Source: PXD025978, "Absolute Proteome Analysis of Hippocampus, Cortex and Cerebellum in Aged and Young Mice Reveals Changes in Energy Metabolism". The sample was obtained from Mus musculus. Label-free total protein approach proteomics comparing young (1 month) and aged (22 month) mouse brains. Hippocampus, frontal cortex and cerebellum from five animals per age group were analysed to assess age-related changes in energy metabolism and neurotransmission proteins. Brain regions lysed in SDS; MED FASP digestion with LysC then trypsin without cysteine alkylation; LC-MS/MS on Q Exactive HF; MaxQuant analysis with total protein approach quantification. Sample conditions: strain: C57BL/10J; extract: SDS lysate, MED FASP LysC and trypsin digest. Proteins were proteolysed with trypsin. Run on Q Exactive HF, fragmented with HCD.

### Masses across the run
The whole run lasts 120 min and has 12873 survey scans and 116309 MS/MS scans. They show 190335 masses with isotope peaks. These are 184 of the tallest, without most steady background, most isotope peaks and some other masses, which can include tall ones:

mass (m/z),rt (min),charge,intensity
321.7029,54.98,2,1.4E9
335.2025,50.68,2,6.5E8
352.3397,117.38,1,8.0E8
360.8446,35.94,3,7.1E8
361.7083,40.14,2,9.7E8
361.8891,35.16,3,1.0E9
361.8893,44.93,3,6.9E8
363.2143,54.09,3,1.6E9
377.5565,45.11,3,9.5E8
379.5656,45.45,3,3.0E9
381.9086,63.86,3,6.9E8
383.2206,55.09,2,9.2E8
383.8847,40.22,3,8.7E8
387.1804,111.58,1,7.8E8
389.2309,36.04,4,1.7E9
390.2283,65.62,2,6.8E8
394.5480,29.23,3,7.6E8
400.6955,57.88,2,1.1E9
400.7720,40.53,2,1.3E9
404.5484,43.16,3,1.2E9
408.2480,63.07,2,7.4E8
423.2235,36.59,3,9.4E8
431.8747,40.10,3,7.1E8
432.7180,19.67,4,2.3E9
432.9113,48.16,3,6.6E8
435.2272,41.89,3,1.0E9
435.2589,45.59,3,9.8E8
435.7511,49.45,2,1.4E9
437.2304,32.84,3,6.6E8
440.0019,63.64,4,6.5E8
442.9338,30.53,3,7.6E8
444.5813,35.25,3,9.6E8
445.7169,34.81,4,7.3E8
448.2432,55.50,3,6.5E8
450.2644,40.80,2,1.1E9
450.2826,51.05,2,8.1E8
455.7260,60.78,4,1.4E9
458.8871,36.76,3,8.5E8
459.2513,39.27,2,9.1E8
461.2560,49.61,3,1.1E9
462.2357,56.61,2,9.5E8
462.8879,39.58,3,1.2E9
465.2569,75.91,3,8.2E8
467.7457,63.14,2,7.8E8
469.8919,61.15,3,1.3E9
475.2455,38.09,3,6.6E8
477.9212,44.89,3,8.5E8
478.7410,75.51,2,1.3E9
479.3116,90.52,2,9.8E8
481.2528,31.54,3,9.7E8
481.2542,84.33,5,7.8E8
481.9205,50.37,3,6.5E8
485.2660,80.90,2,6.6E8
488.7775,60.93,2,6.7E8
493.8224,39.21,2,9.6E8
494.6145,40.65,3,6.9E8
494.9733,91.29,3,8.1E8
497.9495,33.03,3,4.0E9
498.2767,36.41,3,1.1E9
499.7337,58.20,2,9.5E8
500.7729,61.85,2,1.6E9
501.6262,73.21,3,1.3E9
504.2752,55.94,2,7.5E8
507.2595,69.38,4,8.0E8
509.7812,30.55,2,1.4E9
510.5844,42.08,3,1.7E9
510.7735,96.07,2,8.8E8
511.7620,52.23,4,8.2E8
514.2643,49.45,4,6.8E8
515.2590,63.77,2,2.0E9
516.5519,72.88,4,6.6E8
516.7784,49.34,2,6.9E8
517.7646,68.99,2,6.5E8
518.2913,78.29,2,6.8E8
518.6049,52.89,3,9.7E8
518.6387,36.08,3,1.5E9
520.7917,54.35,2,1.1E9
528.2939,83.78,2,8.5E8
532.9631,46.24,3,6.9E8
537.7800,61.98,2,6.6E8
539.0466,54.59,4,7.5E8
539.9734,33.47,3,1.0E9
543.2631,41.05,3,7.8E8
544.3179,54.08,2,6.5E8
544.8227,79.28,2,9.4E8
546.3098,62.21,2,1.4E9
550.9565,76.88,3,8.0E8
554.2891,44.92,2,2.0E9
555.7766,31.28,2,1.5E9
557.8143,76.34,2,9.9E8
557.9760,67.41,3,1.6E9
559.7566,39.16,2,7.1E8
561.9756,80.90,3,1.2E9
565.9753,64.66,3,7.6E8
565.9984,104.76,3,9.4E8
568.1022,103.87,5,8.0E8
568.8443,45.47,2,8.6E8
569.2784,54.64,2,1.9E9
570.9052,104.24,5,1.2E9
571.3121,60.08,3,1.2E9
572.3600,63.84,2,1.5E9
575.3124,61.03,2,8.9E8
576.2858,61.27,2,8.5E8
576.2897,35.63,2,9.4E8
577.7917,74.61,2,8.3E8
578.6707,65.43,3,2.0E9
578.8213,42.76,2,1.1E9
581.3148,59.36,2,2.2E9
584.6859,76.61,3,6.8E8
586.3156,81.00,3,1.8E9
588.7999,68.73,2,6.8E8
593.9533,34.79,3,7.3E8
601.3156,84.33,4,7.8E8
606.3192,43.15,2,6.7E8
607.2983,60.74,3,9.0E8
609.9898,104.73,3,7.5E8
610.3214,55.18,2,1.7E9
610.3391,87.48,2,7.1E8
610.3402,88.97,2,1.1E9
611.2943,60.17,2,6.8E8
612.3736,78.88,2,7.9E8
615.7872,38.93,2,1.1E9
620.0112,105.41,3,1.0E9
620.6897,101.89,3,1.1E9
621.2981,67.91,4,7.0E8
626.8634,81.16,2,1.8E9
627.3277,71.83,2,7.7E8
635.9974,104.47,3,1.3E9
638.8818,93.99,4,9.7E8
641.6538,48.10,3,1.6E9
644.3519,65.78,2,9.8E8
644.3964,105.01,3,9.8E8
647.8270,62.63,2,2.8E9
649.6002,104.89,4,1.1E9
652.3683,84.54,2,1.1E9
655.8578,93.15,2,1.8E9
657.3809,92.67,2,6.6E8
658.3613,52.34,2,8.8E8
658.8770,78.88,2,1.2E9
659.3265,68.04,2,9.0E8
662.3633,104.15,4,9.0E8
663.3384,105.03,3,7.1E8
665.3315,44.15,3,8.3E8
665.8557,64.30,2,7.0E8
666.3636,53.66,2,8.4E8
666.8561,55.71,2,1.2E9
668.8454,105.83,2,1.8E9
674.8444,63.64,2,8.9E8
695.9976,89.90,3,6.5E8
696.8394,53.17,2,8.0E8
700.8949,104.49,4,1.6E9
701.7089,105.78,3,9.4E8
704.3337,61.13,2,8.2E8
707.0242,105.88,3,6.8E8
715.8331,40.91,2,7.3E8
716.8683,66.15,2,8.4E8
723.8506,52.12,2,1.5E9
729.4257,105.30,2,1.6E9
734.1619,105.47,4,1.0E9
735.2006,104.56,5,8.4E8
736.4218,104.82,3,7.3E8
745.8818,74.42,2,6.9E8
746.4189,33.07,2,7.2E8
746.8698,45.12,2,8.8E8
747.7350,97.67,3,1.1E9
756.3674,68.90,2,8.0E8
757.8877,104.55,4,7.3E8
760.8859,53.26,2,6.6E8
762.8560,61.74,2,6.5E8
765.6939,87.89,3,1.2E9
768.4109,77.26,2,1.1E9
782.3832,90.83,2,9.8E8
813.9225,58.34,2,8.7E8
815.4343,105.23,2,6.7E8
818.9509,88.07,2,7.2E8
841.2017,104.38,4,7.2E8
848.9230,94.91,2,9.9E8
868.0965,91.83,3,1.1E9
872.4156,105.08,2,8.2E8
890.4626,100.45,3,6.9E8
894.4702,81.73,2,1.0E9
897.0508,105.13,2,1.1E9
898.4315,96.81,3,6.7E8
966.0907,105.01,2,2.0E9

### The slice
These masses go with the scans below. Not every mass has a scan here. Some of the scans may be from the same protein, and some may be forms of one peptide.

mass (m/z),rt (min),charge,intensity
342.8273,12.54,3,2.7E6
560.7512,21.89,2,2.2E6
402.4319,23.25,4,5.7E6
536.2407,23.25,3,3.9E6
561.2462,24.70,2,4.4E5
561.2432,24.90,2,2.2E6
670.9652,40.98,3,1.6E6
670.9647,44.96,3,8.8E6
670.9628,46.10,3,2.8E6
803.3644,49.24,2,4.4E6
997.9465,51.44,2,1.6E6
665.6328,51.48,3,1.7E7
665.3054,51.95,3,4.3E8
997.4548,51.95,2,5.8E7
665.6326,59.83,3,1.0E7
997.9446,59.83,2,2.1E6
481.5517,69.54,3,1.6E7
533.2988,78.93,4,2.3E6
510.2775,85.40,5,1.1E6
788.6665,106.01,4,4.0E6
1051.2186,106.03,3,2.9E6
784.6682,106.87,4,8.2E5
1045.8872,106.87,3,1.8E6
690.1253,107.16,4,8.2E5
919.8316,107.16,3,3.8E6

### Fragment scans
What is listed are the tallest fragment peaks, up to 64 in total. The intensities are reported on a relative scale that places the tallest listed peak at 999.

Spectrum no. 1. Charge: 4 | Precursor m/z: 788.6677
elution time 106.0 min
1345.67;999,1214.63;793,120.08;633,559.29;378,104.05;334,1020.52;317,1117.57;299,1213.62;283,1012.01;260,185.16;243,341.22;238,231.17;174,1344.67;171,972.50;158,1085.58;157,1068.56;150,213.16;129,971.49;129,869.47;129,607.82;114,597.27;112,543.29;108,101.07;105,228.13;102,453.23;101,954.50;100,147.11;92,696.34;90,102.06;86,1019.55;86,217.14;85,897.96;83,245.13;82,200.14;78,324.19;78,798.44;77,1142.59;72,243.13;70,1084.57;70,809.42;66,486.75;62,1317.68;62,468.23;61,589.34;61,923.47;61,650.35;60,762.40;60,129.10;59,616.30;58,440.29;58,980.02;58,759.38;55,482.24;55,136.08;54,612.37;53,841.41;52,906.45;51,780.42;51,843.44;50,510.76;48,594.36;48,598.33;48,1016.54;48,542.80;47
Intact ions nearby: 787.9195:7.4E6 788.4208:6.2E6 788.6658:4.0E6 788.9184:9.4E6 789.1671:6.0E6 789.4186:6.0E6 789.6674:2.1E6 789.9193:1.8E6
Assigned peaks: 147.11 y1 +K | 468.23 y4 +ACF | 597.27 y5 +E | 696.34 y6 +V | 809.42 y7 +L | 923.47 y8 +N | 1020.52 y9 +P | 510.76 y9²⁺ | 1117.57 y10 +P | 559.29 y10²⁺ | 841.41 y14²⁺ | 897.96 y15²⁺ +I | 954.50 y16²⁺ +L | 1012.01 y17²⁺ +D | 1068.56 y18²⁺ +L | 213.16 b2 +IV | 341.22 b3 +Q | 440.29 b4 +V | 612.37 b6 +TA | 798.44 b8 +AD | 869.47 b9 +A | 1016.54 b10 +F | 129.10 y1-H2O | 906.45 y8-NH3 | 453.23 y8-H2O²⁺ | 980.02 y17-CH4SO²⁺ | 324.19 b3-NH3 | 594.36 b6-H2O | 780.42 b8-H2O | 185.16 a2 | 200.14 int. VQ-CO | 228.13 int. VQ | 101.07 immonium Q | 102.06 immonium E | 104.05 immonium M | 120.08 immonium F
Peptide matches:
#1 IVQVTAADAFLDLIRNM[Oxidation]FPPNLVEACFK: firm
From: Excitatory amino acid transporter 1 (Slc1a3, P56564)

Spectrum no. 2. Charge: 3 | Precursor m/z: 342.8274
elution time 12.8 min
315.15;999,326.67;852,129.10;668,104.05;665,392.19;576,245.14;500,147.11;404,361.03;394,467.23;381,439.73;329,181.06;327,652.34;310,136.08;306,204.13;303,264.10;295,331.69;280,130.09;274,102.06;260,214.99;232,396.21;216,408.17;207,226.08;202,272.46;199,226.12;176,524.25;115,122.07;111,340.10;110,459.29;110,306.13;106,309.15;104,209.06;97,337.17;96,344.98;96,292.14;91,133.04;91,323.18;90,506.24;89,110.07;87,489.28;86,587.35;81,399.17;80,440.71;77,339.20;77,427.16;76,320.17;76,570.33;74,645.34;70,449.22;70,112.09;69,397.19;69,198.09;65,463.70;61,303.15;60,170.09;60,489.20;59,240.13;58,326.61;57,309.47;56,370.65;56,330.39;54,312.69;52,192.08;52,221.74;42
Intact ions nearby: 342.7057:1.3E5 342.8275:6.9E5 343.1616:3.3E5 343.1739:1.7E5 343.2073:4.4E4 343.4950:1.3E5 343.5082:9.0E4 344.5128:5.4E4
Assigned peaks: 147.11 y1 +K | 204.13 y2 +G | 489.28 y4 +RE | 245.14 y4²⁺ | 652.34 y5 +Y | 326.67 y5²⁺ | 392.19 y6²⁺ +M | 449.22 y7²⁺ +N | 129.10 y1-H2O | 130.09 y1-NH3 | 226.08 b2-H2O | 102.06 a1 | 104.05 immonium M | 112.09 immonium R-NH3 | 136.08 immonium Y
Peptide matches:
#1 ENMYREGK: firm
From: Excitatory amino acid transporter 1 (Slc1a3, P56564)

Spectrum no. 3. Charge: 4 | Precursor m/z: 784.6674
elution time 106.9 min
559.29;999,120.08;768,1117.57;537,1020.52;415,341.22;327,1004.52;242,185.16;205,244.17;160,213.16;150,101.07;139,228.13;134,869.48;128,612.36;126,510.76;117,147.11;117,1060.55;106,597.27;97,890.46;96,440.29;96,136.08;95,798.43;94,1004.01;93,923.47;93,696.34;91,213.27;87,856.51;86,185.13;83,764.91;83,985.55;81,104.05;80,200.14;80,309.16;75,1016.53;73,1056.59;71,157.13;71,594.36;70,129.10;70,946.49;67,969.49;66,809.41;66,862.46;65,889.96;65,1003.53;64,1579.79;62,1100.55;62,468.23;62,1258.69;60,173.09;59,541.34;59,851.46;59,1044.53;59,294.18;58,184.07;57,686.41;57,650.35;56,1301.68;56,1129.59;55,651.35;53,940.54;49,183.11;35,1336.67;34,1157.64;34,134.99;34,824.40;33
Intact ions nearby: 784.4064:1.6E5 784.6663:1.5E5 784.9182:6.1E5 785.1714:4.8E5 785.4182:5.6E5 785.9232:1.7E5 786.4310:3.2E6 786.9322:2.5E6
Relative to scan 1, this peptide measures about 16.00 Da lighter. Shared peaks include scan 1's y4, y5, y6, y8, y9, y9²⁺, y10 and y10²⁺. Moved by the same mass, divided by the ion's charge: scan 1's y15²⁺ to 889.96, y16²⁺ to 946.49, y17²⁺ to 1004.01, y18²⁺ to 1060.55.
Assigned peaks: 147.11 y1 +K | 294.18 y2 +F | 468.23 y4 +AC | 597.27 y5 +E | 696.34 y6 +V | 923.47 y8 +NL | 1020.52 y9 +P | 510.76 y9²⁺ | 1117.57 y10 +P | 559.29 y10²⁺ | 889.96 y15²⁺ | 946.49 y16²⁺ +L | 1004.01 y17²⁺ +D | 1060.55 y18²⁺ +L | 213.16 b2 +IV | 341.22 b3 +Q | 440.29 b4 +V | 541.34 b5 +T | 798.43 b8 +AAD | 869.48 b9 +A | 129.10 y1-H2O | 1100.55 y10-NH3 | 594.36 b6-H2O | 851.46 b9-H2O | 185.16 a2 | 173.09 int. TA | 200.14 int. VQ-CO | 228.13 int. VQ | 309.16 int. PPN | 650.35 int. PPNLVE | 101.07 immonium Q | 104.05 immonium M | 120.08 immonium F | 890.46 y15²⁺ M+1
Peptide matches:
#1 IVQVTAADAFLDLIRNMFPPNLVEACFK: firm
From: Excitatory amino acid transporter 1 (Slc1a3, P56564)

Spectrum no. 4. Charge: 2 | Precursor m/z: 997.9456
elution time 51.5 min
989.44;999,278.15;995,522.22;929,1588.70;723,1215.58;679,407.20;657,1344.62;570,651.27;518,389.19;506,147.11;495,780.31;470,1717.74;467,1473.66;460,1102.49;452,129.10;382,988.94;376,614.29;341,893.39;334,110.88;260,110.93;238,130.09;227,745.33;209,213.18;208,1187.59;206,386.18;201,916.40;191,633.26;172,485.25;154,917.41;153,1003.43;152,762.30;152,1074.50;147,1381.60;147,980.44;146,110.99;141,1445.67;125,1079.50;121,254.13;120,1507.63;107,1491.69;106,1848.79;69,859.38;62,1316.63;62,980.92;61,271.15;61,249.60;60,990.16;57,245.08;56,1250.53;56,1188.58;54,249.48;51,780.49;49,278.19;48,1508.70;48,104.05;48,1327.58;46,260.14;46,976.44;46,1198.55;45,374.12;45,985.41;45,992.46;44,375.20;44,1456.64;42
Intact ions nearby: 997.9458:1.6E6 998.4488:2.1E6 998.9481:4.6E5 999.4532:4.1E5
Assigned peaks: 147.11 y1 +K | 278.15 y2 +M | 407.20 y3 +E | 522.22 y4 +N[Deamidated] | 651.27 y5 +E | 780.31 y6 +E | 893.39 y7 +I | 992.46 y8 +V | 1079.50 y9 +S | 1381.60 y12 +MGN | 271.15 b2 +NR | 386.18 b3 +D | 485.25 b4 +V | 614.29 b5 +E | 745.33 b6 +M | 916.40 b8 +GN | 1003.43 b9 +S | 1102.49 b10 +V | 1215.58 b11 +I | 1344.62 b12 +E | 1473.66 b13 +E | 1588.70 b14 +N[Deamidated] | 1717.74 b15 +E | 859.38 b15²⁺ | 1848.79 b16 +M | 129.10 y1-H2O | 130.09 y1-NH3 | 389.19 y3-H2O | 633.26 y5-H2O | 762.30 y6-H2O | 254.13 b2-NH3 | 985.41 b9-H2O | 1198.55 b11-NH3 | 1456.64 b13-NH3 | 1074.50 a10 | 1187.59 a11 | 1316.63 a12 | 1445.67 a13 | 988.94 precursor-H2O²⁺ | 989.44 precursor-NH3²⁺ | 245.08 int. EN[Deamidated] | 374.12 int. EEN[Deamidated] | 104.05 immonium M
Peptide matches:
#1 NRDVEMGNSVIEEN[Deamidated]EMK: firm
From: Excitatory amino acid transporter 1 (Slc1a3, P56564)

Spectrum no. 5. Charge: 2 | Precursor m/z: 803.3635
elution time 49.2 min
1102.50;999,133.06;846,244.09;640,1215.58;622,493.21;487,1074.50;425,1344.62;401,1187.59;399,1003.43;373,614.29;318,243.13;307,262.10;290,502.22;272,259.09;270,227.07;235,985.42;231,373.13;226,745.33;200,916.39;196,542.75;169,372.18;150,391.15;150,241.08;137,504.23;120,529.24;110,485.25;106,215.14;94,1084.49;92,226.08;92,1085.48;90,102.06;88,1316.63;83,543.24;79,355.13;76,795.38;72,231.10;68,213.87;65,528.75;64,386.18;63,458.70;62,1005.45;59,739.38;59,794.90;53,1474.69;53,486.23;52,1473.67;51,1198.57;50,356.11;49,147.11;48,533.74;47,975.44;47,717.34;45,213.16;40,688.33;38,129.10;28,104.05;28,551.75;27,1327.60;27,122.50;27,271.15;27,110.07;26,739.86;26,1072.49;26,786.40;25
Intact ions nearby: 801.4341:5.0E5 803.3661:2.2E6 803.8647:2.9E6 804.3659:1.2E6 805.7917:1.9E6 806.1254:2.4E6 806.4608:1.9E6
Against scan 4, the neutral mass is about 389.16 Da lighter. Shared peaks include that scan's b5, b6, b8, b9, b10, b11, b12 and b13. Shifted by that mass: that scan's y4 to 133.06 (y1 here), y5 to 262.10 (y2 here), y6 to 391.15 (y3 here), y7 to 504.23 (y4 here).
Assigned peaks: 133.06 y1 +N | 262.10 y2 +E | 391.15 y3 +E | 504.23 y4 +I | 271.15 b2 +NR | 386.18 b3 +D | 485.25 b4 +V | 614.29 b5 +E | 745.33 b6 +M | 916.39 b8 +GN | 458.70 b8²⁺ | 1003.43 b9 +S | 502.22 b9²⁺ | 1102.50 b10 +V | 551.75 b10²⁺ | 1215.58 b11 +I | 1344.62 b12 +E | 1473.67 b13 +E | 244.09 y2-H2O | 373.13 y3-H2O | 486.23 y4-H2O | 985.42 b9-H2O | 493.21 b9-H2O²⁺ | 1084.49 b10-H2O | 1085.48 b10-NH3 | 542.75 b10-H2O²⁺ | 543.24 b10-NH3²⁺ | 1198.57 b11-NH3 | 1327.60 b12-NH3 | 717.34 a6 | 975.44 a9 | 1074.50 a10 | 1187.59 a11 | 1316.63 a12 | 213.16 int. VI | 215.14 int. IE-CO | 231.10 int. EE-CO | 241.08 int. EE-H2O | 243.13 int. IE | 259.09 int. EE | 372.18 int. IEE | 102.06 immonium E | 104.05 immonium M | 1474.69 b13 M+1
Peptide matches:
#1 NRDVEMGNSVIEEN: firm
From: Excitatory amino acid transporter 1 (Slc1a3, P56564)

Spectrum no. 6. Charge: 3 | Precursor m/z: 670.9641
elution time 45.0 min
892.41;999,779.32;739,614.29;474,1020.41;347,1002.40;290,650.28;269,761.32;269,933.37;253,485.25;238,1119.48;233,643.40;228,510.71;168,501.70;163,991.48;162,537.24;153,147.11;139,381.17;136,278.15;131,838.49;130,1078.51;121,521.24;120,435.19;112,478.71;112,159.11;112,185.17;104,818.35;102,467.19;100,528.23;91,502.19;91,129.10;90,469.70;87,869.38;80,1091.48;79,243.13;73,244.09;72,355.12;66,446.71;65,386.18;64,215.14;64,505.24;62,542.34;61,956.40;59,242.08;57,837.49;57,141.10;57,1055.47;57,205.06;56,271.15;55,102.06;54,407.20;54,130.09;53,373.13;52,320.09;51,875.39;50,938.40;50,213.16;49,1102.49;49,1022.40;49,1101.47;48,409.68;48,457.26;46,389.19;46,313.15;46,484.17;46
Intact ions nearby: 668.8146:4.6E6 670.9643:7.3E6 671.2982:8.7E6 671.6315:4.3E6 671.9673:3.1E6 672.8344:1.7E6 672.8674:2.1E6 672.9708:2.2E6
Relative to scan 4, the neutral mass is about 15.99 Da heavier. Shared peaks include that scan's b2, b3, b4, b5, y1, y2 and y3. Moved by the same mass: scan 4's b6 to 761.32.
Assigned peaks: 147.11 y1 +K | 278.15 y2 +M | 407.20 y3 +E | 521.24 y4 +N | 650.28 y5 +E | 779.32 y6 +E | 892.41 y7 +I | 446.71 y7²⁺ | 991.48 y8 +V | 1078.51 y9 +S | 271.15 b2 +NR | 386.18 b3 +D | 485.25 b4 +V | 614.29 b5 +E | 761.32 b6 +M[Oxidation] | 381.17 b6²⁺ | 818.35 b7 +G | 409.68 b7²⁺ | 933.37 b8 +N[Deamidated] | 467.19 b8²⁺ | 1020.41 b9 +S | 510.71 b9²⁺ | 1119.48 b10 +V | 129.10 y1-H2O | 130.09 y1-NH3 | 389.19 y3-H2O | 869.38 b8-CH4SO | 1002.40 b9-H2O | 501.70 b9-H2O²⁺ | 502.19 b9-NH3²⁺ | 1055.47 b10-CH4SO | 1101.47 b10-H2O | 457.26 a4 | 1091.48 a10 | 185.17 int. VI-CO | 205.06 int. M[Oxidation]G | 213.16 int. VI | 215.14 int. IE-CO | 243.13 int. IE | 244.09 int. EN | 320.09 int. M[Oxidation]GN[Deamidated] | 102.06 immonium E
Peptide matches:
#1 NRDVEM[Oxidation]GN[Deamidated]SVIEENEMK: firm
From: Excitatory amino acid transporter 1 (Slc1a3, P56564)

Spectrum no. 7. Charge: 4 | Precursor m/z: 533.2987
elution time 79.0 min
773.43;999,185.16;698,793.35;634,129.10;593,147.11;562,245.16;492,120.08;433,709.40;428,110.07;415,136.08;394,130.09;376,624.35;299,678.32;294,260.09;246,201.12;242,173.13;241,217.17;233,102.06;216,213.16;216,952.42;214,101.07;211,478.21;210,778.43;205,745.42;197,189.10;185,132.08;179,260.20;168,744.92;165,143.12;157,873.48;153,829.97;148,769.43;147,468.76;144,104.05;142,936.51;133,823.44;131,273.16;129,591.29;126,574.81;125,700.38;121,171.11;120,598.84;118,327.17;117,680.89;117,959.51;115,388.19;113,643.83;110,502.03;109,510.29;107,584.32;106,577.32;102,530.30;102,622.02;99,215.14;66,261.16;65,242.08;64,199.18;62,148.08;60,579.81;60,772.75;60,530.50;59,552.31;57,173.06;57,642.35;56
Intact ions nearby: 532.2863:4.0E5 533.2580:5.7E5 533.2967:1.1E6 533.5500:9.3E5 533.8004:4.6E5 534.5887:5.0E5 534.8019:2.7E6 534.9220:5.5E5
Assigned peaks: 147.11 y1 +K | 260.20 y2 +L | 769.43 y6 | 510.29 y8²⁺ +HL | 574.81 y9²⁺ +E | 624.35 y10²⁺ +V | 680.89 y11²⁺ +I | 709.40 y12²⁺ +G | 744.92 y13²⁺ +A | 773.43 y14²⁺ +G | 829.97 y15²⁺ +L | 873.48 y16²⁺ +S | 959.51 y18²⁺ +GD | 213.16 b2 +VL | 642.35 b7 | 129.10 y1-H2O | 130.09 y1-NH3 | 185.16 a2 | 242.08 int. GDS-H2O | 260.09 int. GDS | 102.06 immonium E | 110.07 immonium H | 745.42 y13²⁺ M+1
Peptide matches:
#1 VLGDSLGAGIVEHLSRHELK: firm
From: Excitatory amino acid transporter 1 (Slc1a3, P56564)

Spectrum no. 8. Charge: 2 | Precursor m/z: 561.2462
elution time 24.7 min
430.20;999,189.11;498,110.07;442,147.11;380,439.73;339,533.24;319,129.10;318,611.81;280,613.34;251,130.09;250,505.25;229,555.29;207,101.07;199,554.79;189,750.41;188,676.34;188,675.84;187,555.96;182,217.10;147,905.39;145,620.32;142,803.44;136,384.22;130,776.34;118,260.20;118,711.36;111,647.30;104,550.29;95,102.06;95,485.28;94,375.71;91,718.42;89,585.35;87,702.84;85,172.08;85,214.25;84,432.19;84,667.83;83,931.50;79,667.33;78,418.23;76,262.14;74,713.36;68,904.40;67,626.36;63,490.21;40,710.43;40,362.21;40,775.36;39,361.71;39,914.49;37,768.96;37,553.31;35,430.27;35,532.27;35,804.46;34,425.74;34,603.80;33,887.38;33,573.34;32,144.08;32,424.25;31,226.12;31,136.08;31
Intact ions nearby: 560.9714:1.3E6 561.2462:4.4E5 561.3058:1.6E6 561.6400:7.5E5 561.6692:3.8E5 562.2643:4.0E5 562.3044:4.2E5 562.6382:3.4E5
Assigned peaks: 147.11 y1 +K | 262.14 y2 +D | 418.23 y4 +GV | 532.27 y5 +N | 647.30 y6 +N[Deamidated] | 776.34 y7 +E | 905.39 y8 +E | 217.10 b2 +CL | 129.10 y1-H2O | 130.09 y1-NH3 | 887.38 y8-H2O | 189.11 a2 | 102.06 immonium E
Peptide matches:
#1 CLEEN[Deamidated]NGVDK: tentative
#2 CLEENN[Deamidated]GVDK: tentative
Same sequence; the site is what is uncertain.
From: Excitatory amino acid transporter 1 (Slc1a3, P56564) (or a close relative)

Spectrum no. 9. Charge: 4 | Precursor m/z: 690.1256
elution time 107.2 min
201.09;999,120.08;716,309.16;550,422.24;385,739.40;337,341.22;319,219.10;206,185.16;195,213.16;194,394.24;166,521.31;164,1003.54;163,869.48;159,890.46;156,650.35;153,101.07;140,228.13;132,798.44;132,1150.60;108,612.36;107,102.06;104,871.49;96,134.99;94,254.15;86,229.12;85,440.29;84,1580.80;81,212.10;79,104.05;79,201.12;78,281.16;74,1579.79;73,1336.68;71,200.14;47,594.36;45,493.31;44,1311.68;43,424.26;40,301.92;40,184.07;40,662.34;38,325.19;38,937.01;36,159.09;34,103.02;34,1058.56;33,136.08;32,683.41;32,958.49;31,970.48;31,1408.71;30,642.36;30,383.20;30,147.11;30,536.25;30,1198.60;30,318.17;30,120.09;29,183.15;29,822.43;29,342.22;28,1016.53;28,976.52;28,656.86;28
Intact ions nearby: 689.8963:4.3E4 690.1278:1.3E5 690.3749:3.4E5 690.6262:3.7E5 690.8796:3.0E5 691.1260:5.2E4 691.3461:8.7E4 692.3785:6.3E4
Against scan 3, the neutral mass is about 378.17 Da lighter. The peaks in common include that scan's b2, b3, b4, b8 and b9. Moved by the same mass: scan 3's y5 to 219.10 (y2 here), y6 to 318.17 (y3 here), y10 to 739.40 (y7 here).
Assigned peaks: 219.10 y2 +EA | 318.17 y3 +V | 739.40 y7 | 213.16 b2 +IV | 341.22 b3 +Q | 440.29 b4 +V | 612.36 b6 +TA | 683.41 b7 +A | 798.44 b8 +D | 869.48 b9 +A | 1016.53 b10 +F | 1058.56 b19²⁺ | 201.09 y2-H2O | 1150.60 y21-H2O²⁺ | 594.36 b6-H2O | 185.16 a2 | 200.14 int. VQ-CO | 201.12 int. VT | 212.10 int. PN | 228.13 int. VQ | 229.12 int. LD | 309.16 int. PPN | 325.19 int. PNL | 422.24 int. PPNL | 424.26 int. PNLV | 521.31 int. PPNLV | 650.35 int. PPNLVE | 101.07 immonium Q | 102.06 immonium E | 104.05 immonium M | 120.08 immonium F
Peptide matches:
#1 IVQVTAADAFLDLIRNMFPPNLVEA: firm
From: Excitatory amino acid transporter 1 (Slc1a3, P56564)

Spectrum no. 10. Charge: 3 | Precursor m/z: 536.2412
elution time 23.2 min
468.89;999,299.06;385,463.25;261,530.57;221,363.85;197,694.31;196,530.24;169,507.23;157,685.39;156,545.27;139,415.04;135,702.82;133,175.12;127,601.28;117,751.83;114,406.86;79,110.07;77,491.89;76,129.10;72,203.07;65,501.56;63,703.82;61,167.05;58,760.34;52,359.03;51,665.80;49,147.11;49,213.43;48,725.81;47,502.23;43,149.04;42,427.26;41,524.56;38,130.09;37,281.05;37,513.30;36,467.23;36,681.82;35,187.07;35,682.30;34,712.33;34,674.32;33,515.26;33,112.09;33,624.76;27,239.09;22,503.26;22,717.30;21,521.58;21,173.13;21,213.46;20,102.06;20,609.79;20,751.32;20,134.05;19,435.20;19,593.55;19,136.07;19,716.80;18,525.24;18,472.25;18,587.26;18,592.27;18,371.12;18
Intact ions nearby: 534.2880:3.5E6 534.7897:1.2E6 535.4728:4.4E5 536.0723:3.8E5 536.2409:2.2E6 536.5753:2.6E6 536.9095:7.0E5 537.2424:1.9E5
Assigned peaks: 175.12 y1 +R | 435.20 y3 +ME | 545.27 y9²⁺ | 609.79 y10²⁺ +E | 674.32 y11²⁺ +E | 702.82 y12²⁺ +G | 468.89 y12³⁺ | 760.34 y13²⁺ +N[Deamidated] | 507.23 y13³⁺ | 203.07 b2 +SN[Deamidated] | 716.80 b13²⁺ | 601.28 y10-NH3²⁺ | 665.80 y11-NH3²⁺ | 694.31 y12-NH3²⁺ | 751.32 y13-H2O²⁺ | 751.83 y13-NH3²⁺ | 371.12 b4-H2O | 530.24 precursor-H2O³⁺ | 530.57 precursor-NH3³⁺ | 102.06 immonium E | 112.09 immonium R-NH3 | 717.30 b13²⁺ M+1
Peptide matches:
#1 SN[Deamidated]GEEPRMGGRMER: firm
From: Excitatory amino acid transporter 1 (Slc1a3, P56564)

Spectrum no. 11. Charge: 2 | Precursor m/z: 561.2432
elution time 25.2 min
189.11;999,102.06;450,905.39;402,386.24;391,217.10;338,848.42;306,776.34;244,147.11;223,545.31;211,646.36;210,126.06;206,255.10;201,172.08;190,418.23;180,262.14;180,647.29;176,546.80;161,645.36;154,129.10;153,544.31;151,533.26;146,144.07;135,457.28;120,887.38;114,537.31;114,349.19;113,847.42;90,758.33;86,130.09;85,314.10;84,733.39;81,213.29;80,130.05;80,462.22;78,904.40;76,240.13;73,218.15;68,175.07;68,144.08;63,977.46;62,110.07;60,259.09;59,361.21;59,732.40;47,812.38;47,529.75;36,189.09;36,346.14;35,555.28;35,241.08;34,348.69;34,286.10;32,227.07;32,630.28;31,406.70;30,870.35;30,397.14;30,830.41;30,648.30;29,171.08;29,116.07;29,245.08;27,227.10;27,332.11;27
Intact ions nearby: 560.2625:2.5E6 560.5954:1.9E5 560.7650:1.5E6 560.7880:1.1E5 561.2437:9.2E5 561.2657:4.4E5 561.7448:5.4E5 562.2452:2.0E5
Assigned peaks: 147.11 y1 +K | 262.14 y2 +D | 361.21 y3 +V | 418.23 y4 +G | 533.26 y5 +N[Deamidated] | 776.34 y7 +EN | 905.39 y8 +E | 217.10 b2 +CL | 346.14 b3 +E | 129.10 y1-H2O | 130.09 y1-NH3 | 758.33 y7-H2O | 887.38 y8-H2O | 189.11 a2 | 241.08 int. EE-H2O | 259.09 int. EE | 102.06 immonium E
Peptide matches:
#1 CLEENN[Deamidated]GVDK: firm
From: Excitatory amino acid transporter 1 (Slc1a3, P56564) (or a close relative)

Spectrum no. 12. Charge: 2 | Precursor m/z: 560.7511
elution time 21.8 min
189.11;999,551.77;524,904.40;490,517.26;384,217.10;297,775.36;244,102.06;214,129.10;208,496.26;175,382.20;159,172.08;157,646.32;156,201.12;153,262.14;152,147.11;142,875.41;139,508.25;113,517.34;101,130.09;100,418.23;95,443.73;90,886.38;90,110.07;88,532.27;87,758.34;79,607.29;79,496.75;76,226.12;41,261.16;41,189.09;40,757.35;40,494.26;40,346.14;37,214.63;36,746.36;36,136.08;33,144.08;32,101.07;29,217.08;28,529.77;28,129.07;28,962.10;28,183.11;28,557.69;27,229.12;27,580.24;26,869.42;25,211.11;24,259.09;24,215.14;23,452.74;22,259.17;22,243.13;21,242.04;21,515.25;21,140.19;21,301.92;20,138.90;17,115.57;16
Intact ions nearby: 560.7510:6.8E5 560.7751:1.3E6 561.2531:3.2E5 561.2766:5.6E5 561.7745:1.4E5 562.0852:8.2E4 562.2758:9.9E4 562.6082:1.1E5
Relative to scan 11, the neutral mass is about 0.98 Da lighter. Recurring here: scan 11's b2, b3, y1, y2 and y4. Moved by the same mass: that scan's y5 to 532.27, y7 to 775.36, y8 to 904.40.
Assigned peaks: 147.11 y1 +K | 262.14 y2 +D | 418.23 y4 +GV | 532.27 y5 +N | 646.32 y6 +N | 775.36 y7 +E | 904.40 y8 +E | 217.10 b2 +CL | 346.14 b3 +E | 129.10 y1-H2O | 130.09 y1-NH3 | 515.25 y5-NH3 | 757.35 y7-H2O | 758.34 y7-NH3 | 886.38 y8-H2O | 189.11 a2 | 215.14 int. LE-CO | 243.13 int. LE | 259.09 int. EE | 102.06 immonium E
Peptide matches:
#1 CLEENNGVDK: fair
#2 CIEENNGVDK: speculative
The I/L forms fit the peaks equally well.
From: Excitatory amino acid transporter 1 (Slc1a3, P56564) (or a close relative)

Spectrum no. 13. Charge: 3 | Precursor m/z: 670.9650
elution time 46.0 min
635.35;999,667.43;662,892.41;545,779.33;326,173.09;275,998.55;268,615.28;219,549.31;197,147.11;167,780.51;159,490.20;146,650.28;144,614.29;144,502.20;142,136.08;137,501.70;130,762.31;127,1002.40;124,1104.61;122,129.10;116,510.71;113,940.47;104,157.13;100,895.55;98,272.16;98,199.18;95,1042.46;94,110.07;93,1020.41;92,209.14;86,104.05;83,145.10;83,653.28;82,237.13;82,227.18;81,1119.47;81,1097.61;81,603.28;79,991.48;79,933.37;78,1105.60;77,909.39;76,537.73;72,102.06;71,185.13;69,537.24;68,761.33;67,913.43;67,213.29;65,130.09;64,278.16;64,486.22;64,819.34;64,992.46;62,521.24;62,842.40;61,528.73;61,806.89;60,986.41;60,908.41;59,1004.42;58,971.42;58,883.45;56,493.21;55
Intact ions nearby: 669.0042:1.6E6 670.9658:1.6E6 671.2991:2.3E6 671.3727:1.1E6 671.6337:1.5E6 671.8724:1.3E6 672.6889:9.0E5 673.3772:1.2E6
The same precursor as scan 6. A modification may sit on another residue here, which would move the fragments between the two sites. The peaks in common include that scan's b10, y1, y2, y4, y5, y6, y7 and y8.
Assigned peaks: 147.11 y1 +K | 278.16 y2 +M | 521.24 y4 +NE | 650.28 y5 +E | 779.33 y6 +E | 892.41 y7 +I | 991.48 y8 +V | 486.22 b4 | 615.28 b5 +E | 762.31 b6 +M[Oxidation] | 819.34 b7 +G | 933.37 b8 +N | 1020.41 b9 +S | 510.71 b9²⁺ | 1119.47 b10 +V | 129.10 y1-H2O | 130.09 y1-NH3 | 761.33 y6-H2O | 1002.40 b9-H2O | 501.70 b9-H2O²⁺ | 102.06 immonium E | 104.05 immonium M | 502.20 b9-H2O²⁺ M+1
Peptide matches:
#1 N[Deamidated]RDVEM[Oxidation]GNSVIEENEMK: good
From: Excitatory amino acid transporter 1 (Slc1a3, P56564)

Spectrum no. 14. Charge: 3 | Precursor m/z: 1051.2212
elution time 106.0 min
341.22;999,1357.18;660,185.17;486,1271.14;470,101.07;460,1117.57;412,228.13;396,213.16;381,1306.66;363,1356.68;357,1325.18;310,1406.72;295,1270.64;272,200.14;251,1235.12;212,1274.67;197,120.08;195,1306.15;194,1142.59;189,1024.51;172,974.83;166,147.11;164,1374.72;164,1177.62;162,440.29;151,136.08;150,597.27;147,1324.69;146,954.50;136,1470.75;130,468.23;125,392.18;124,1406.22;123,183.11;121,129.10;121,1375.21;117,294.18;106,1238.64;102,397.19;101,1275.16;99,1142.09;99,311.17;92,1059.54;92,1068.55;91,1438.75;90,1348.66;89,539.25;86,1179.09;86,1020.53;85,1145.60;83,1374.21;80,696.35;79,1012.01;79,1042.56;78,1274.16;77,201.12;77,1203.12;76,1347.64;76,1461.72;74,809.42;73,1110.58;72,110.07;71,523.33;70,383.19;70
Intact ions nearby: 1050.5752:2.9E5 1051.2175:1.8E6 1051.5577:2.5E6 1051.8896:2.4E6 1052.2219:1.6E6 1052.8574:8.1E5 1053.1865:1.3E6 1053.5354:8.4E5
Same neutral mass as scan 1, at another charge and at about the same time. Recurring here: that scan's y5, y6, y7, y9, y10, y16²⁺, y17²⁺ and y18²⁺.
Assigned peaks: 147.11 y1 +K | 294.18 y2 +F | 397.19 y3 +C | 468.23 y4 +A | 597.27 y5 +E | 696.35 y6 +V | 809.42 y7 +L | 1020.53 y9 +PN | 1117.57 y10 +P | 954.50 y16²⁺ | 1012.01 y17²⁺ +D | 1068.55 y18²⁺ +L | 1142.09 y19²⁺ +F | 1177.62 y20²⁺ +A | 1235.12 y21²⁺ +D | 1270.64 y22²⁺ +A | 1306.15 y23²⁺ +A | 1356.68 y24²⁺ +T | 1406.22 y25²⁺ +V | 213.16 b2 +IV | 341.22 b3 +Q | 440.29 b4 +V | 129.10 y1-H2O | 1059.54 y18-H2O²⁺ | 1145.60 y20-CH4SO²⁺ | 1203.12 y21-CH4SO²⁺ | 1238.64 y22-CH4SO²⁺ | 1274.16 y23-CH4SO²⁺ | 1324.69 y24-CH4SO²⁺ | 1374.21 y25-CH4SO²⁺ | 1461.72 y26-NH3²⁺ | 523.33 b5-H2O | 185.17 a2 | 183.11 int. VT-H2O | 200.14 int. VQ-CO | 201.12 int. VT | 228.13 int. VQ | 101.07 immonium Q | 120.08 immonium F | 1142.59 y19²⁺ M+1 | 1271.14 y22²⁺ M+1 | 1274.67 y23-CH4SO²⁺ M+1 | 1306.66 y23²⁺ M+1 | 1325.18 y24-CH4SO²⁺ M+1 | 1357.18 y24²⁺ M+1 | 1374.72 y25-CH4SO²⁺ M+1 | 1406.72 y25²⁺ M+1
Peptide matches:
#1 IVQVTAADAFLDLIRNM[Oxidation]FPPNLVEACFK: firm
From: Excitatory amino acid transporter 1 (Slc1a3, P56564)

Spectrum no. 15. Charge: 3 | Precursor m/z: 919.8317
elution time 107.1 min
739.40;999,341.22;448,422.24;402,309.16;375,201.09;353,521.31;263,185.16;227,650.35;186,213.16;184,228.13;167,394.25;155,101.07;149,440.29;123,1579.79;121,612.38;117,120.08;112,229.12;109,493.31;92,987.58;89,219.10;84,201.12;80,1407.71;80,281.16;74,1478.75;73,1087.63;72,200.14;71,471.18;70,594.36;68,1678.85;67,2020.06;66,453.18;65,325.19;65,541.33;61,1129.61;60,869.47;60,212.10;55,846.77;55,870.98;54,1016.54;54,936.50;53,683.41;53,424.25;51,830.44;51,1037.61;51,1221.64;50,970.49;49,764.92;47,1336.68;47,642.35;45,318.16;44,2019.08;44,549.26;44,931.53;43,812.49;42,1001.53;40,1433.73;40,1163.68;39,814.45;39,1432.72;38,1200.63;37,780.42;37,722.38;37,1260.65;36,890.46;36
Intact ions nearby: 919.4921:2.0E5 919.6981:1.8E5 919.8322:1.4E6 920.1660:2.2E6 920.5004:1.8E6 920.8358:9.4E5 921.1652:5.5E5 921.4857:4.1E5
Same neutral mass as scan 9, at another charge and at about the same time. The peaks in common include scan 9's b4, b6, b7, b9, b10, y2, y3 and y7.
Assigned peaks: 219.10 y2 +EA | 318.16 y3 +V | 642.35 y6 +PNL | 739.40 y7 +P | 213.16 b2 +IV | 341.22 b3 +Q | 440.29 b4 +V | 541.33 b5 +T | 612.38 b6 +A | 683.41 b7 +A | 869.47 b9 +DA | 1016.54 b10 +F | 870.98 b16²⁺ | 936.50 b17²⁺ +M | 2019.08 b18 +F | 201.09 y2-H2O | 722.38 y7-NH3 | 1200.63 y22-NH3²⁺ | 594.36 b6-H2O | 780.42 b8-H2O | 1001.53 b18-NH3²⁺ | 185.16 a2 | 200.14 int. VQ-CO | 201.12 int. VT | 212.10 int. PN | 228.13 int. VQ | 229.12 int. LD | 309.16 int. PPN | 325.19 int. PNL | 422.24 int. PPNL | 424.25 int. PNLV | 521.31 int. PPNLV | 549.26 int. RNMF | 650.35 int. PPNLVE | 101.07 immonium Q | 120.08 immonium F
Peptide matches:
#1 IVQVTAADAFLDLIRNMFPPNLVEA: firm
From: Excitatory amino acid transporter 1 (Slc1a3, P56564)

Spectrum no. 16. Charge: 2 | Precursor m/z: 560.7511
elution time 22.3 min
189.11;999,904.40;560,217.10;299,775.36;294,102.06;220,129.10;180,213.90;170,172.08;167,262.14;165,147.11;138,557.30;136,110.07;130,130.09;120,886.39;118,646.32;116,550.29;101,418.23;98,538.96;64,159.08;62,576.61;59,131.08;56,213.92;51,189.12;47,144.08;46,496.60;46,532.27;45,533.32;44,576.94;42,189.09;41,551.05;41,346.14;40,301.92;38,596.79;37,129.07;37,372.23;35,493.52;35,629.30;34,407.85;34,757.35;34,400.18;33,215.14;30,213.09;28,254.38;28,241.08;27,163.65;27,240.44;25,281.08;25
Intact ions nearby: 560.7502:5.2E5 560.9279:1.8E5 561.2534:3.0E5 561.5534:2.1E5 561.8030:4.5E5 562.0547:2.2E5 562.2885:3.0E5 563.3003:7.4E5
Compared with scan 11, this peptide measures about 0.98 Da lighter. The peaks in common include that scan's b2, b3, y1, y2 and y4. Shifted by that mass: scan 11's y5 to 532.27, y7 to 775.36, y8 to 904.40.
Assigned peaks: 147.11 y1 +K | 262.14 y2 +D | 418.23 y4 +GV | 532.27 y5 +N | 646.32 y6 +N | 775.36 y7 +E | 904.40 y8 +E | 217.10 b2 +CL | 346.14 b3 +E | 129.10 y1-H2O | 130.09 y1-NH3 | 757.35 y7-H2O | 886.39 y8-H2O | 189.11 a2 | 102.06 immonium E
Peptide matches:
#1 CLEENNGVDK: fair
#2 CIEENNGVDK: speculative
The I/L forms fit the peaks equally well.
From: Excitatory amino acid transporter 1 (Slc1a3, P56564) (or a close relative)

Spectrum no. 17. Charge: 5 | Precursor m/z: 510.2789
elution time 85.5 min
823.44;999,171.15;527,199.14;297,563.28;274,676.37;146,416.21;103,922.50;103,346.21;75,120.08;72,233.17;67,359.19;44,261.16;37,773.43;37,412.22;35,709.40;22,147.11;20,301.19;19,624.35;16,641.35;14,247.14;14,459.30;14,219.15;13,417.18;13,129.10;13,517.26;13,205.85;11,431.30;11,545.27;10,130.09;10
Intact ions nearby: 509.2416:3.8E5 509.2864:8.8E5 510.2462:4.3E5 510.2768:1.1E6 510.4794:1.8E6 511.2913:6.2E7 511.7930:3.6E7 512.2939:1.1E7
Compared with scan 7, the neutral mass is about 417.19 Da heavier. Shared peaks include that scan's y1, y10²⁺, y12²⁺ and y14²⁺.
Assigned peaks: 147.11 y1 +K | 624.35 y10²⁺ | 709.40 y12²⁺ +GI | 773.43 y14²⁺ +GA | 517.26 b5 | 129.10 y1-H2O | 130.09 y1-NH3
Peptide matches:
#1 TTTNVLGDSLGAGIVEHLSRHELK: tentative
From: Excitatory amino acid transporter 1 (Slc1a3, P56564), if the peptide is right

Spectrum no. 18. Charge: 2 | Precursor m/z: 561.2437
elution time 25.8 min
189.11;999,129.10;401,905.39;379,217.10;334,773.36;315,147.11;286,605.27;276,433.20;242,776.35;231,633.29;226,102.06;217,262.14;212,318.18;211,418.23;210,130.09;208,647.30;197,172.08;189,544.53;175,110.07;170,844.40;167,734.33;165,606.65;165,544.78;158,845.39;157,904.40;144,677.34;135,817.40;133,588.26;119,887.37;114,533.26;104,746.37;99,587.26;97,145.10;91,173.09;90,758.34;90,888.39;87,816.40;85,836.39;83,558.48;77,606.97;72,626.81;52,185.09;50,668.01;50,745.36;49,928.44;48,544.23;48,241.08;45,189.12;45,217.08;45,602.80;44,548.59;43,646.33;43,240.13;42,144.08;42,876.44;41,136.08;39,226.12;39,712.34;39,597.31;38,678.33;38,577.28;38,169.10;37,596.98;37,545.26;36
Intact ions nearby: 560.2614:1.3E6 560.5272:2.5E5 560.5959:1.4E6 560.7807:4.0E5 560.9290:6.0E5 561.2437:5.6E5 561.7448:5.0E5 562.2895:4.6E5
The same precursor as scan 11. The peaks in common include that scan's b2, y1, y2, y4, y5, y7 and y8.
Assigned peaks: 147.11 y1 +K | 262.14 y2 +D | 418.23 y4 +GV | 533.26 y5 +N[Deamidated] | 647.30 y6 +N | 776.35 y7 +E | 905.39 y8 +E | 217.10 b2 +CL | 129.10 y1-H2O | 130.09 y1-NH3 | 758.34 y7-H2O | 887.37 y8-H2O | 189.11 a2 | 102.06 immonium E
Peptide matches:
#1 CLEENN[Deamidated]GVDK: firm
From: Excitatory amino acid transporter 1 (Slc1a3, P56564) (or a close relative)

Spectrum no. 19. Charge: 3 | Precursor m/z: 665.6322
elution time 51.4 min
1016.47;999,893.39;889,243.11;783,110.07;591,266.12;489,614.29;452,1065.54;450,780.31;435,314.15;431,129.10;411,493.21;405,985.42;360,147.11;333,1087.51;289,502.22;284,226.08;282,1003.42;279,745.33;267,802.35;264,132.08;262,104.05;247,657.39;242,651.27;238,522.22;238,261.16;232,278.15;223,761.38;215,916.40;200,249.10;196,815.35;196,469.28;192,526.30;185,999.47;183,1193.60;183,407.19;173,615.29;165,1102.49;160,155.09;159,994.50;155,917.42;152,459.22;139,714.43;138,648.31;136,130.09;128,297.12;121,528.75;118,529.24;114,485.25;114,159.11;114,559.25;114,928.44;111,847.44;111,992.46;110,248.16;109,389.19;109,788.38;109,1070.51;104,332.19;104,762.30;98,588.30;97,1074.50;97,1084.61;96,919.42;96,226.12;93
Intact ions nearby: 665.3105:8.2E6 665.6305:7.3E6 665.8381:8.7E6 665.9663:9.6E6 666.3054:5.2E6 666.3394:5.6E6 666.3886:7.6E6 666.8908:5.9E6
Same neutral mass as scan 4, in a different charge state and at about the same time. The peaks in common include that scan's y1, y2, y3, y4, y5, y6, y7 and y8.
Assigned peaks: 147.11 y1 +K | 278.15 y2 +M | 407.19 y3 +E | 522.22 y4 +N[Deamidated] | 651.27 y5 +E | 780.31 y6 +E | 893.39 y7 +I | 992.46 y8 +V | 485.25 b4 | 614.29 b5 +E | 745.33 b6 +M | 802.35 b7 +G | 916.40 b8 +N | 1003.42 b9 +S | 502.22 b9²⁺ | 1102.49 b10 +V | 129.10 y1-H2O | 130.09 y1-NH3 | 389.19 y3-H2O | 762.30 y6-H2O | 985.42 b9-H2O | 493.21 b9-H2O²⁺ | 1074.50 a10 | 104.05 immonium M
Peptide matches:
#1 NRDVEMGNSVIEEN[Deamidated]EMK: firm
From: Excitatory amino acid transporter 1 (Slc1a3, P56564)

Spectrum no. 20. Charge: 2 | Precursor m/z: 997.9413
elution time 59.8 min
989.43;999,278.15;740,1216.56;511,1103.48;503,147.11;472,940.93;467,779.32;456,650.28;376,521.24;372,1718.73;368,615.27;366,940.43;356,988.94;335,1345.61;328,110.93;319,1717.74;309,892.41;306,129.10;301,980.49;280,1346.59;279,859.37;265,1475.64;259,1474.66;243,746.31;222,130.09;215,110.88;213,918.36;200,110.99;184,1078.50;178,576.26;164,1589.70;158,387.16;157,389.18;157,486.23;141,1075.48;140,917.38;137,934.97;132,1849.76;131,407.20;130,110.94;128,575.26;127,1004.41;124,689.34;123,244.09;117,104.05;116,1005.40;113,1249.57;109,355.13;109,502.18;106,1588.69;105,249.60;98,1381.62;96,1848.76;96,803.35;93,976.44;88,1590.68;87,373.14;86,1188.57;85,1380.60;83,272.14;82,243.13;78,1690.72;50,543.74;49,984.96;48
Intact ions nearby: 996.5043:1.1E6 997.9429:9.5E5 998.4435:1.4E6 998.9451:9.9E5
Same neutral mass as scan 19, at another charge, but 8 min later. A modification may sit on another residue here, which would move the fragments between the two sites. Shared peaks include scan 19's y1, y2 and y3.
Assigned peaks: 147.11 y1 +K | 278.15 y2 +M | 407.20 y3 +E | 521.24 y4 +N | 650.28 y5 +E | 779.32 y6 +E | 892.41 y7 +I | 1078.50 y9 +SV | 1249.57 y11 +GN | 1380.60 y12 +M | 940.43 y16²⁺ | 272.14 b2 +N[Deamidated]R | 387.16 b3 +D | 486.23 b4 +V | 615.27 b5 +E | 746.31 b6 +M | 803.35 b7 +G | 917.38 b8 +N | 1004.41 b9 +S | 1103.48 b10 +V | 1216.56 b11 +I | 1345.61 b12 +E | 1474.66 b13 +E | 1588.69 b14 +N | 1717.74 b15 +E | 859.37 b15²⁺ | 1848.76 b16 +M | 129.10 y1-H2O | 130.09 y1-NH3 | 389.18 y3-H2O | 543.74 b10-NH3²⁺ | 1075.48 a10 | 1188.57 a11 | 988.94 precursor-H2O²⁺ | 989.43 precursor-NH3²⁺ | 243.13 int. IE | 244.09 int. EN | 355.13 int. EEN-H2O | 373.14 int. EEN | 502.18 int. EENE | 104.05 immonium M | 940.93 y16²⁺ M+1 | 1589.70 b14 M+1 | 1849.76 b16 M+1
Peptide matches:
#1 N[Deamidated]RDVEMGNSVIEENEMK: firm
From: Excitatory amino acid transporter 1 (Slc1a3, P56564)

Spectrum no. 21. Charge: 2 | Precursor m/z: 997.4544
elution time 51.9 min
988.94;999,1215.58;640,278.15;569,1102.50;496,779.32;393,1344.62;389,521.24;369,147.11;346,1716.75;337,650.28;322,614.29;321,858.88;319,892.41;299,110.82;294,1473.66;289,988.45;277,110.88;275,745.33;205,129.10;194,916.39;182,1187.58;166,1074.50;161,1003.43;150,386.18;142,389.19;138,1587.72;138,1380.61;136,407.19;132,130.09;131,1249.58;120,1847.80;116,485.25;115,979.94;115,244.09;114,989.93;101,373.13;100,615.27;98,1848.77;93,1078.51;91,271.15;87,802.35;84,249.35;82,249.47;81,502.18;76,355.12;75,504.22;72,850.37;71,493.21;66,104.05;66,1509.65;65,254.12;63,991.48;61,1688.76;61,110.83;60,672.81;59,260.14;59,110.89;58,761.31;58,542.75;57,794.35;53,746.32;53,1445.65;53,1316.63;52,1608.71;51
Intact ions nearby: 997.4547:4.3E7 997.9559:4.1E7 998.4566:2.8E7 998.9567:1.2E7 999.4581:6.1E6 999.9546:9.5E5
Compared with scan 20, this peptide measures about 0.97 Da lighter. Shared peaks include scan 20's y3, y4, y5, y6, y7, y9, y11 and y12. Shifted by that mass: that scan's b3 to 386.18, b4 to 485.25, b5 to 614.29, b6 to 745.33, b8 to 916.39.
Assigned peaks: 147.11 y1 +K | 278.15 y2 +M | 407.19 y3 +E | 521.24 y4 +N | 650.28 y5 +E | 779.32 y6 +E | 892.41 y7 +I | 991.48 y8 +V | 1078.51 y9 +S | 1249.58 y11 +GN | 1380.61 y12 +M | 1509.65 y13 +E | 1608.71 y14 +V | 271.15 b2 +NR | 386.18 b3 +D | 485.25 b4 +V | 614.29 b5 +E | 745.33 b6 +M | 802.35 b7 +G | 916.39 b8 +N | 1003.43 b9 +S | 1102.50 b10 +V | 1215.58 b11 +I | 1344.62 b12 +E | 672.81 b12²⁺ | 1473.66 b13 +E | 1587.72 b14 +N | 794.35 b14²⁺ | 1716.75 b15 +E | 858.88 b15²⁺ | 1847.80 b16 +M | 129.10 y1-H2O | 130.09 y1-NH3 | 260.14 y2-H2O | 389.19 y3-H2O | 504.22 y4-NH3 | 761.31 y6-H2O | 746.32 y13-H2O²⁺ | 254.12 b2-NH3 | 493.21 b9-H2O²⁺ | 542.75 b10-H2O²⁺ | 850.37 b15-NH3²⁺ | 1074.50 a10 | 1187.58 a11 | 1316.63 a12 | 1688.76 a15 | 988.45 precursor-H2O²⁺ | 988.94 precursor-NH3²⁺ | 244.09 int. EN | 355.12 int. EEN-H2O | 373.13 int. EEN | 502.18 int. EENE | 104.05 immonium M
Peptide matches:
#1 NRDVEMGNSVIEENEMK: firm
From: Excitatory amino acid transporter 1 (Slc1a3, P56564)

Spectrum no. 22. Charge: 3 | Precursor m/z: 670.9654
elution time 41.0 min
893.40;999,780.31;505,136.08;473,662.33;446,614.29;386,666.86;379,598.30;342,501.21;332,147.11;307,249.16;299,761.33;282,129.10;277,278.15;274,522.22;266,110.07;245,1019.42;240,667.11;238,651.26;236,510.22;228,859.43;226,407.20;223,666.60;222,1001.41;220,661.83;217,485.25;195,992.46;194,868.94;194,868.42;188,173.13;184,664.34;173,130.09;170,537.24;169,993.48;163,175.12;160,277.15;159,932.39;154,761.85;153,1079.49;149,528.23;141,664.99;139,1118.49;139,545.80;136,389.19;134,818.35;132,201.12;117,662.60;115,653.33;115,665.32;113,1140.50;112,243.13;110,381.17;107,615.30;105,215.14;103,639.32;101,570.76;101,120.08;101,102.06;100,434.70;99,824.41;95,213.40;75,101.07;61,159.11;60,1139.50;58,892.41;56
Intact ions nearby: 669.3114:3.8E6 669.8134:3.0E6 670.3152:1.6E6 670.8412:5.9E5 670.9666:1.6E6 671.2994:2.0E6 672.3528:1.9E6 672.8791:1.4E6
The same precursor as scan 6, but 4 min earlier. A modification may sit on another residue here, which would move the fragments between the two sites. Shared peaks include that scan's b4, b5, b6, b6²⁺, b7, y1, y2 and y3.
Assigned peaks: 147.11 y1 +K | 278.15 y2 +M | 407.20 y3 +E | 522.22 y4 +N[Deamidated] | 651.26 y5 +E | 780.31 y6 +E | 893.40 y7 +I | 992.46 y8 +V | 1079.49 y9 +S | 485.25 b4 | 614.29 b5 +E | 761.33 b6 +M[Oxidation] | 381.17 b6²⁺ | 818.35 b7 +G | 932.39 b8 +N | 1019.42 b9 +S | 510.22 b9²⁺ | 1118.49 b10 +V | 129.10 y1-H2O | 130.09 y1-NH3 | 389.19 y3-H2O | 1001.41 b9-H2O | 501.21 b9-H2O²⁺ | 215.14 int. IE-CO | 243.13 int. IE | 102.06 immonium E
Peptide matches:
#1 NRDVEM[Oxidation]GNSVIEEN[Deamidated]EMK: firm
From: Excitatory amino acid transporter 1 (Slc1a3, P56564)

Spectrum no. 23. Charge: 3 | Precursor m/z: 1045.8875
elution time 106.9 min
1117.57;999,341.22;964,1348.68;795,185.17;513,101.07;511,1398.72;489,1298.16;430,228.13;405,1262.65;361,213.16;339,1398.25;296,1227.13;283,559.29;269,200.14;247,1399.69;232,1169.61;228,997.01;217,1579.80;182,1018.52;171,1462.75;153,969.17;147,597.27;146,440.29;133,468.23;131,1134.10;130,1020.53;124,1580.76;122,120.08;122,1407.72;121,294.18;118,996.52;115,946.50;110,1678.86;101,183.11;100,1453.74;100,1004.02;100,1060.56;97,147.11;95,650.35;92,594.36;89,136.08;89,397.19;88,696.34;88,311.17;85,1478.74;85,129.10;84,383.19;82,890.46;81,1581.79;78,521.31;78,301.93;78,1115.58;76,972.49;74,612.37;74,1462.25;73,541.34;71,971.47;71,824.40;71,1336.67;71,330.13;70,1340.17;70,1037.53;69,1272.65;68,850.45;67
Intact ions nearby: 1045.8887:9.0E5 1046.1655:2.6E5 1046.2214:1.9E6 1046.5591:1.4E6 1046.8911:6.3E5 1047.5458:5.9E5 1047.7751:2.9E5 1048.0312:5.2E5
The same neutral mass as scan 3, at another charge and at about the same time. Recurring here: scan 3's y5, y6, y9, y10, y10²⁺, y16²⁺, y17²⁺ and y18²⁺.
Assigned peaks: 147.11 y1 +K | 294.18 y2 +F | 397.19 y3 +C | 468.23 y4 +A | 597.27 y5 +E | 696.34 y6 +V | 1020.53 y9 +PNL | 1117.57 y10 +P | 559.29 y10²⁺ | 946.50 y16²⁺ | 1004.02 y17²⁺ +D | 1060.56 y18²⁺ +L | 1134.10 y19²⁺ +F | 1169.61 y20²⁺ +A | 1227.13 y21²⁺ +D | 1262.65 y22²⁺ +A | 1298.16 y23²⁺ +A | 1348.68 y24²⁺ +T | 1462.25 y26²⁺ +QV | 213.16 b2 +IV | 341.22 b3 +Q | 440.29 b4 +V | 541.34 b5 +T | 612.37 b6 +A | 129.10 y1-H2O | 1340.17 y24-NH3²⁺ | 1453.74 y26-NH3²⁺ | 594.36 b6-H2O | 185.17 a2 | 200.14 int. VQ-CO | 228.13 int. VQ | 521.31 int. PPNLV | 650.35 int. PPNLVE | 101.07 immonium Q | 120.08 immonium F | 1462.75 y26²⁺ M+1
Peptide matches:
#1 IVQVTAADAFLDLIRNMFPPNLVEACFK: firm
From: Excitatory amino acid transporter 1 (Slc1a3, P56564)

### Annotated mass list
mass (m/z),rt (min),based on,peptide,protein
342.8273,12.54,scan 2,ENMYREGK,Slc1a3
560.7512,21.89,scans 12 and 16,CLEENNGVDK (I or L uncertain),Slc1a3 (or a close relative)
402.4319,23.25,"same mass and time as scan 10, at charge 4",SN[Deamidated]GEEPRMGGRMER,Slc1a3
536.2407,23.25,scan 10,SN[Deamidated]GEEPRMGGRMER,Slc1a3
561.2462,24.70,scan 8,CLEEN[Deamidated]NGVDK (site uncertain),Slc1a3 (or a close relative)
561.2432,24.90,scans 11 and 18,CLEENN[Deamidated]GVDK,Slc1a3 (or a close relative)
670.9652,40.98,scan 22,NRDVEM[Oxidation]GNSVIEEN[Deamidated]EMK,Slc1a3
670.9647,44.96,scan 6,NRDVEM[Oxidation]GN[Deamidated]SVIEENEMK,Slc1a3
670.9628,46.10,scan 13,N[Deamidated]RDVEM[Oxidation]GNSVIEENEMK,Slc1a3
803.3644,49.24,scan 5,NRDVEMGNSVIEEN,Slc1a3
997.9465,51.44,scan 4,NRDVEMGNSVIEEN[Deamidated]EMK,Slc1a3
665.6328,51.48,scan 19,NRDVEMGNSVIEEN[Deamidated]EMK,Slc1a3
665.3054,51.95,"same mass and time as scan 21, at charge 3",NRDVEMGNSVIEENEMK,Slc1a3
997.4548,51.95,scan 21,NRDVEMGNSVIEENEMK,Slc1a3
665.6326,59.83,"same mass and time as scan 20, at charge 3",N[Deamidated]RDVEMGNSVIEENEMK,Slc1a3
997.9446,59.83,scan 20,N[Deamidated]RDVEMGNSVIEENEMK,Slc1a3
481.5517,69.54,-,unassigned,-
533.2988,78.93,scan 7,VLGDSLGAGIVEHLSRHELK,Slc1a3
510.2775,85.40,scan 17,TTTNVLGDSLGAGIVEHLSRHELK (uncertain),"Slc1a3, if the peptide is right"
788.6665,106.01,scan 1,IVQVTAADAFLDLIRNM[Oxidation]FPPNLVEACFK,Slc1a3
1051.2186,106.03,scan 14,IVQVTAADAFLDLIRNM[Oxidation]FPPNLVEACFK,Slc1a3
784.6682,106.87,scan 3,IVQVTAADAFLDLIRNMFPPNLVEACFK,Slc1a3
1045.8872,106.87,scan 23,IVQVTAADAFLDLIRNMFPPNLVEACFK,Slc1a3
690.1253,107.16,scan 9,IVQVTAADAFLDLIRNMFPPNLVEA,Slc1a3
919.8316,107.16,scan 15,IVQVTAADAFLDLIRNMFPPNLVEA,Slc1a3

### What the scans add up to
- Scans 1, 2, 3, 4, 5, 6, 7, 8, 9, 10, 11, 12, 13, 14, 15, 16, 18, 19, 20, 21, 22 and 23: 8 peptides of Excitatory amino acid transporter 1 (Slc1a3, P56564). These scans cover residues 4-17, 153-188, 375-384 and 484-520 of its 543 residues. 1 of the peptides could also come from a close relative. Scan 17 may belong here too.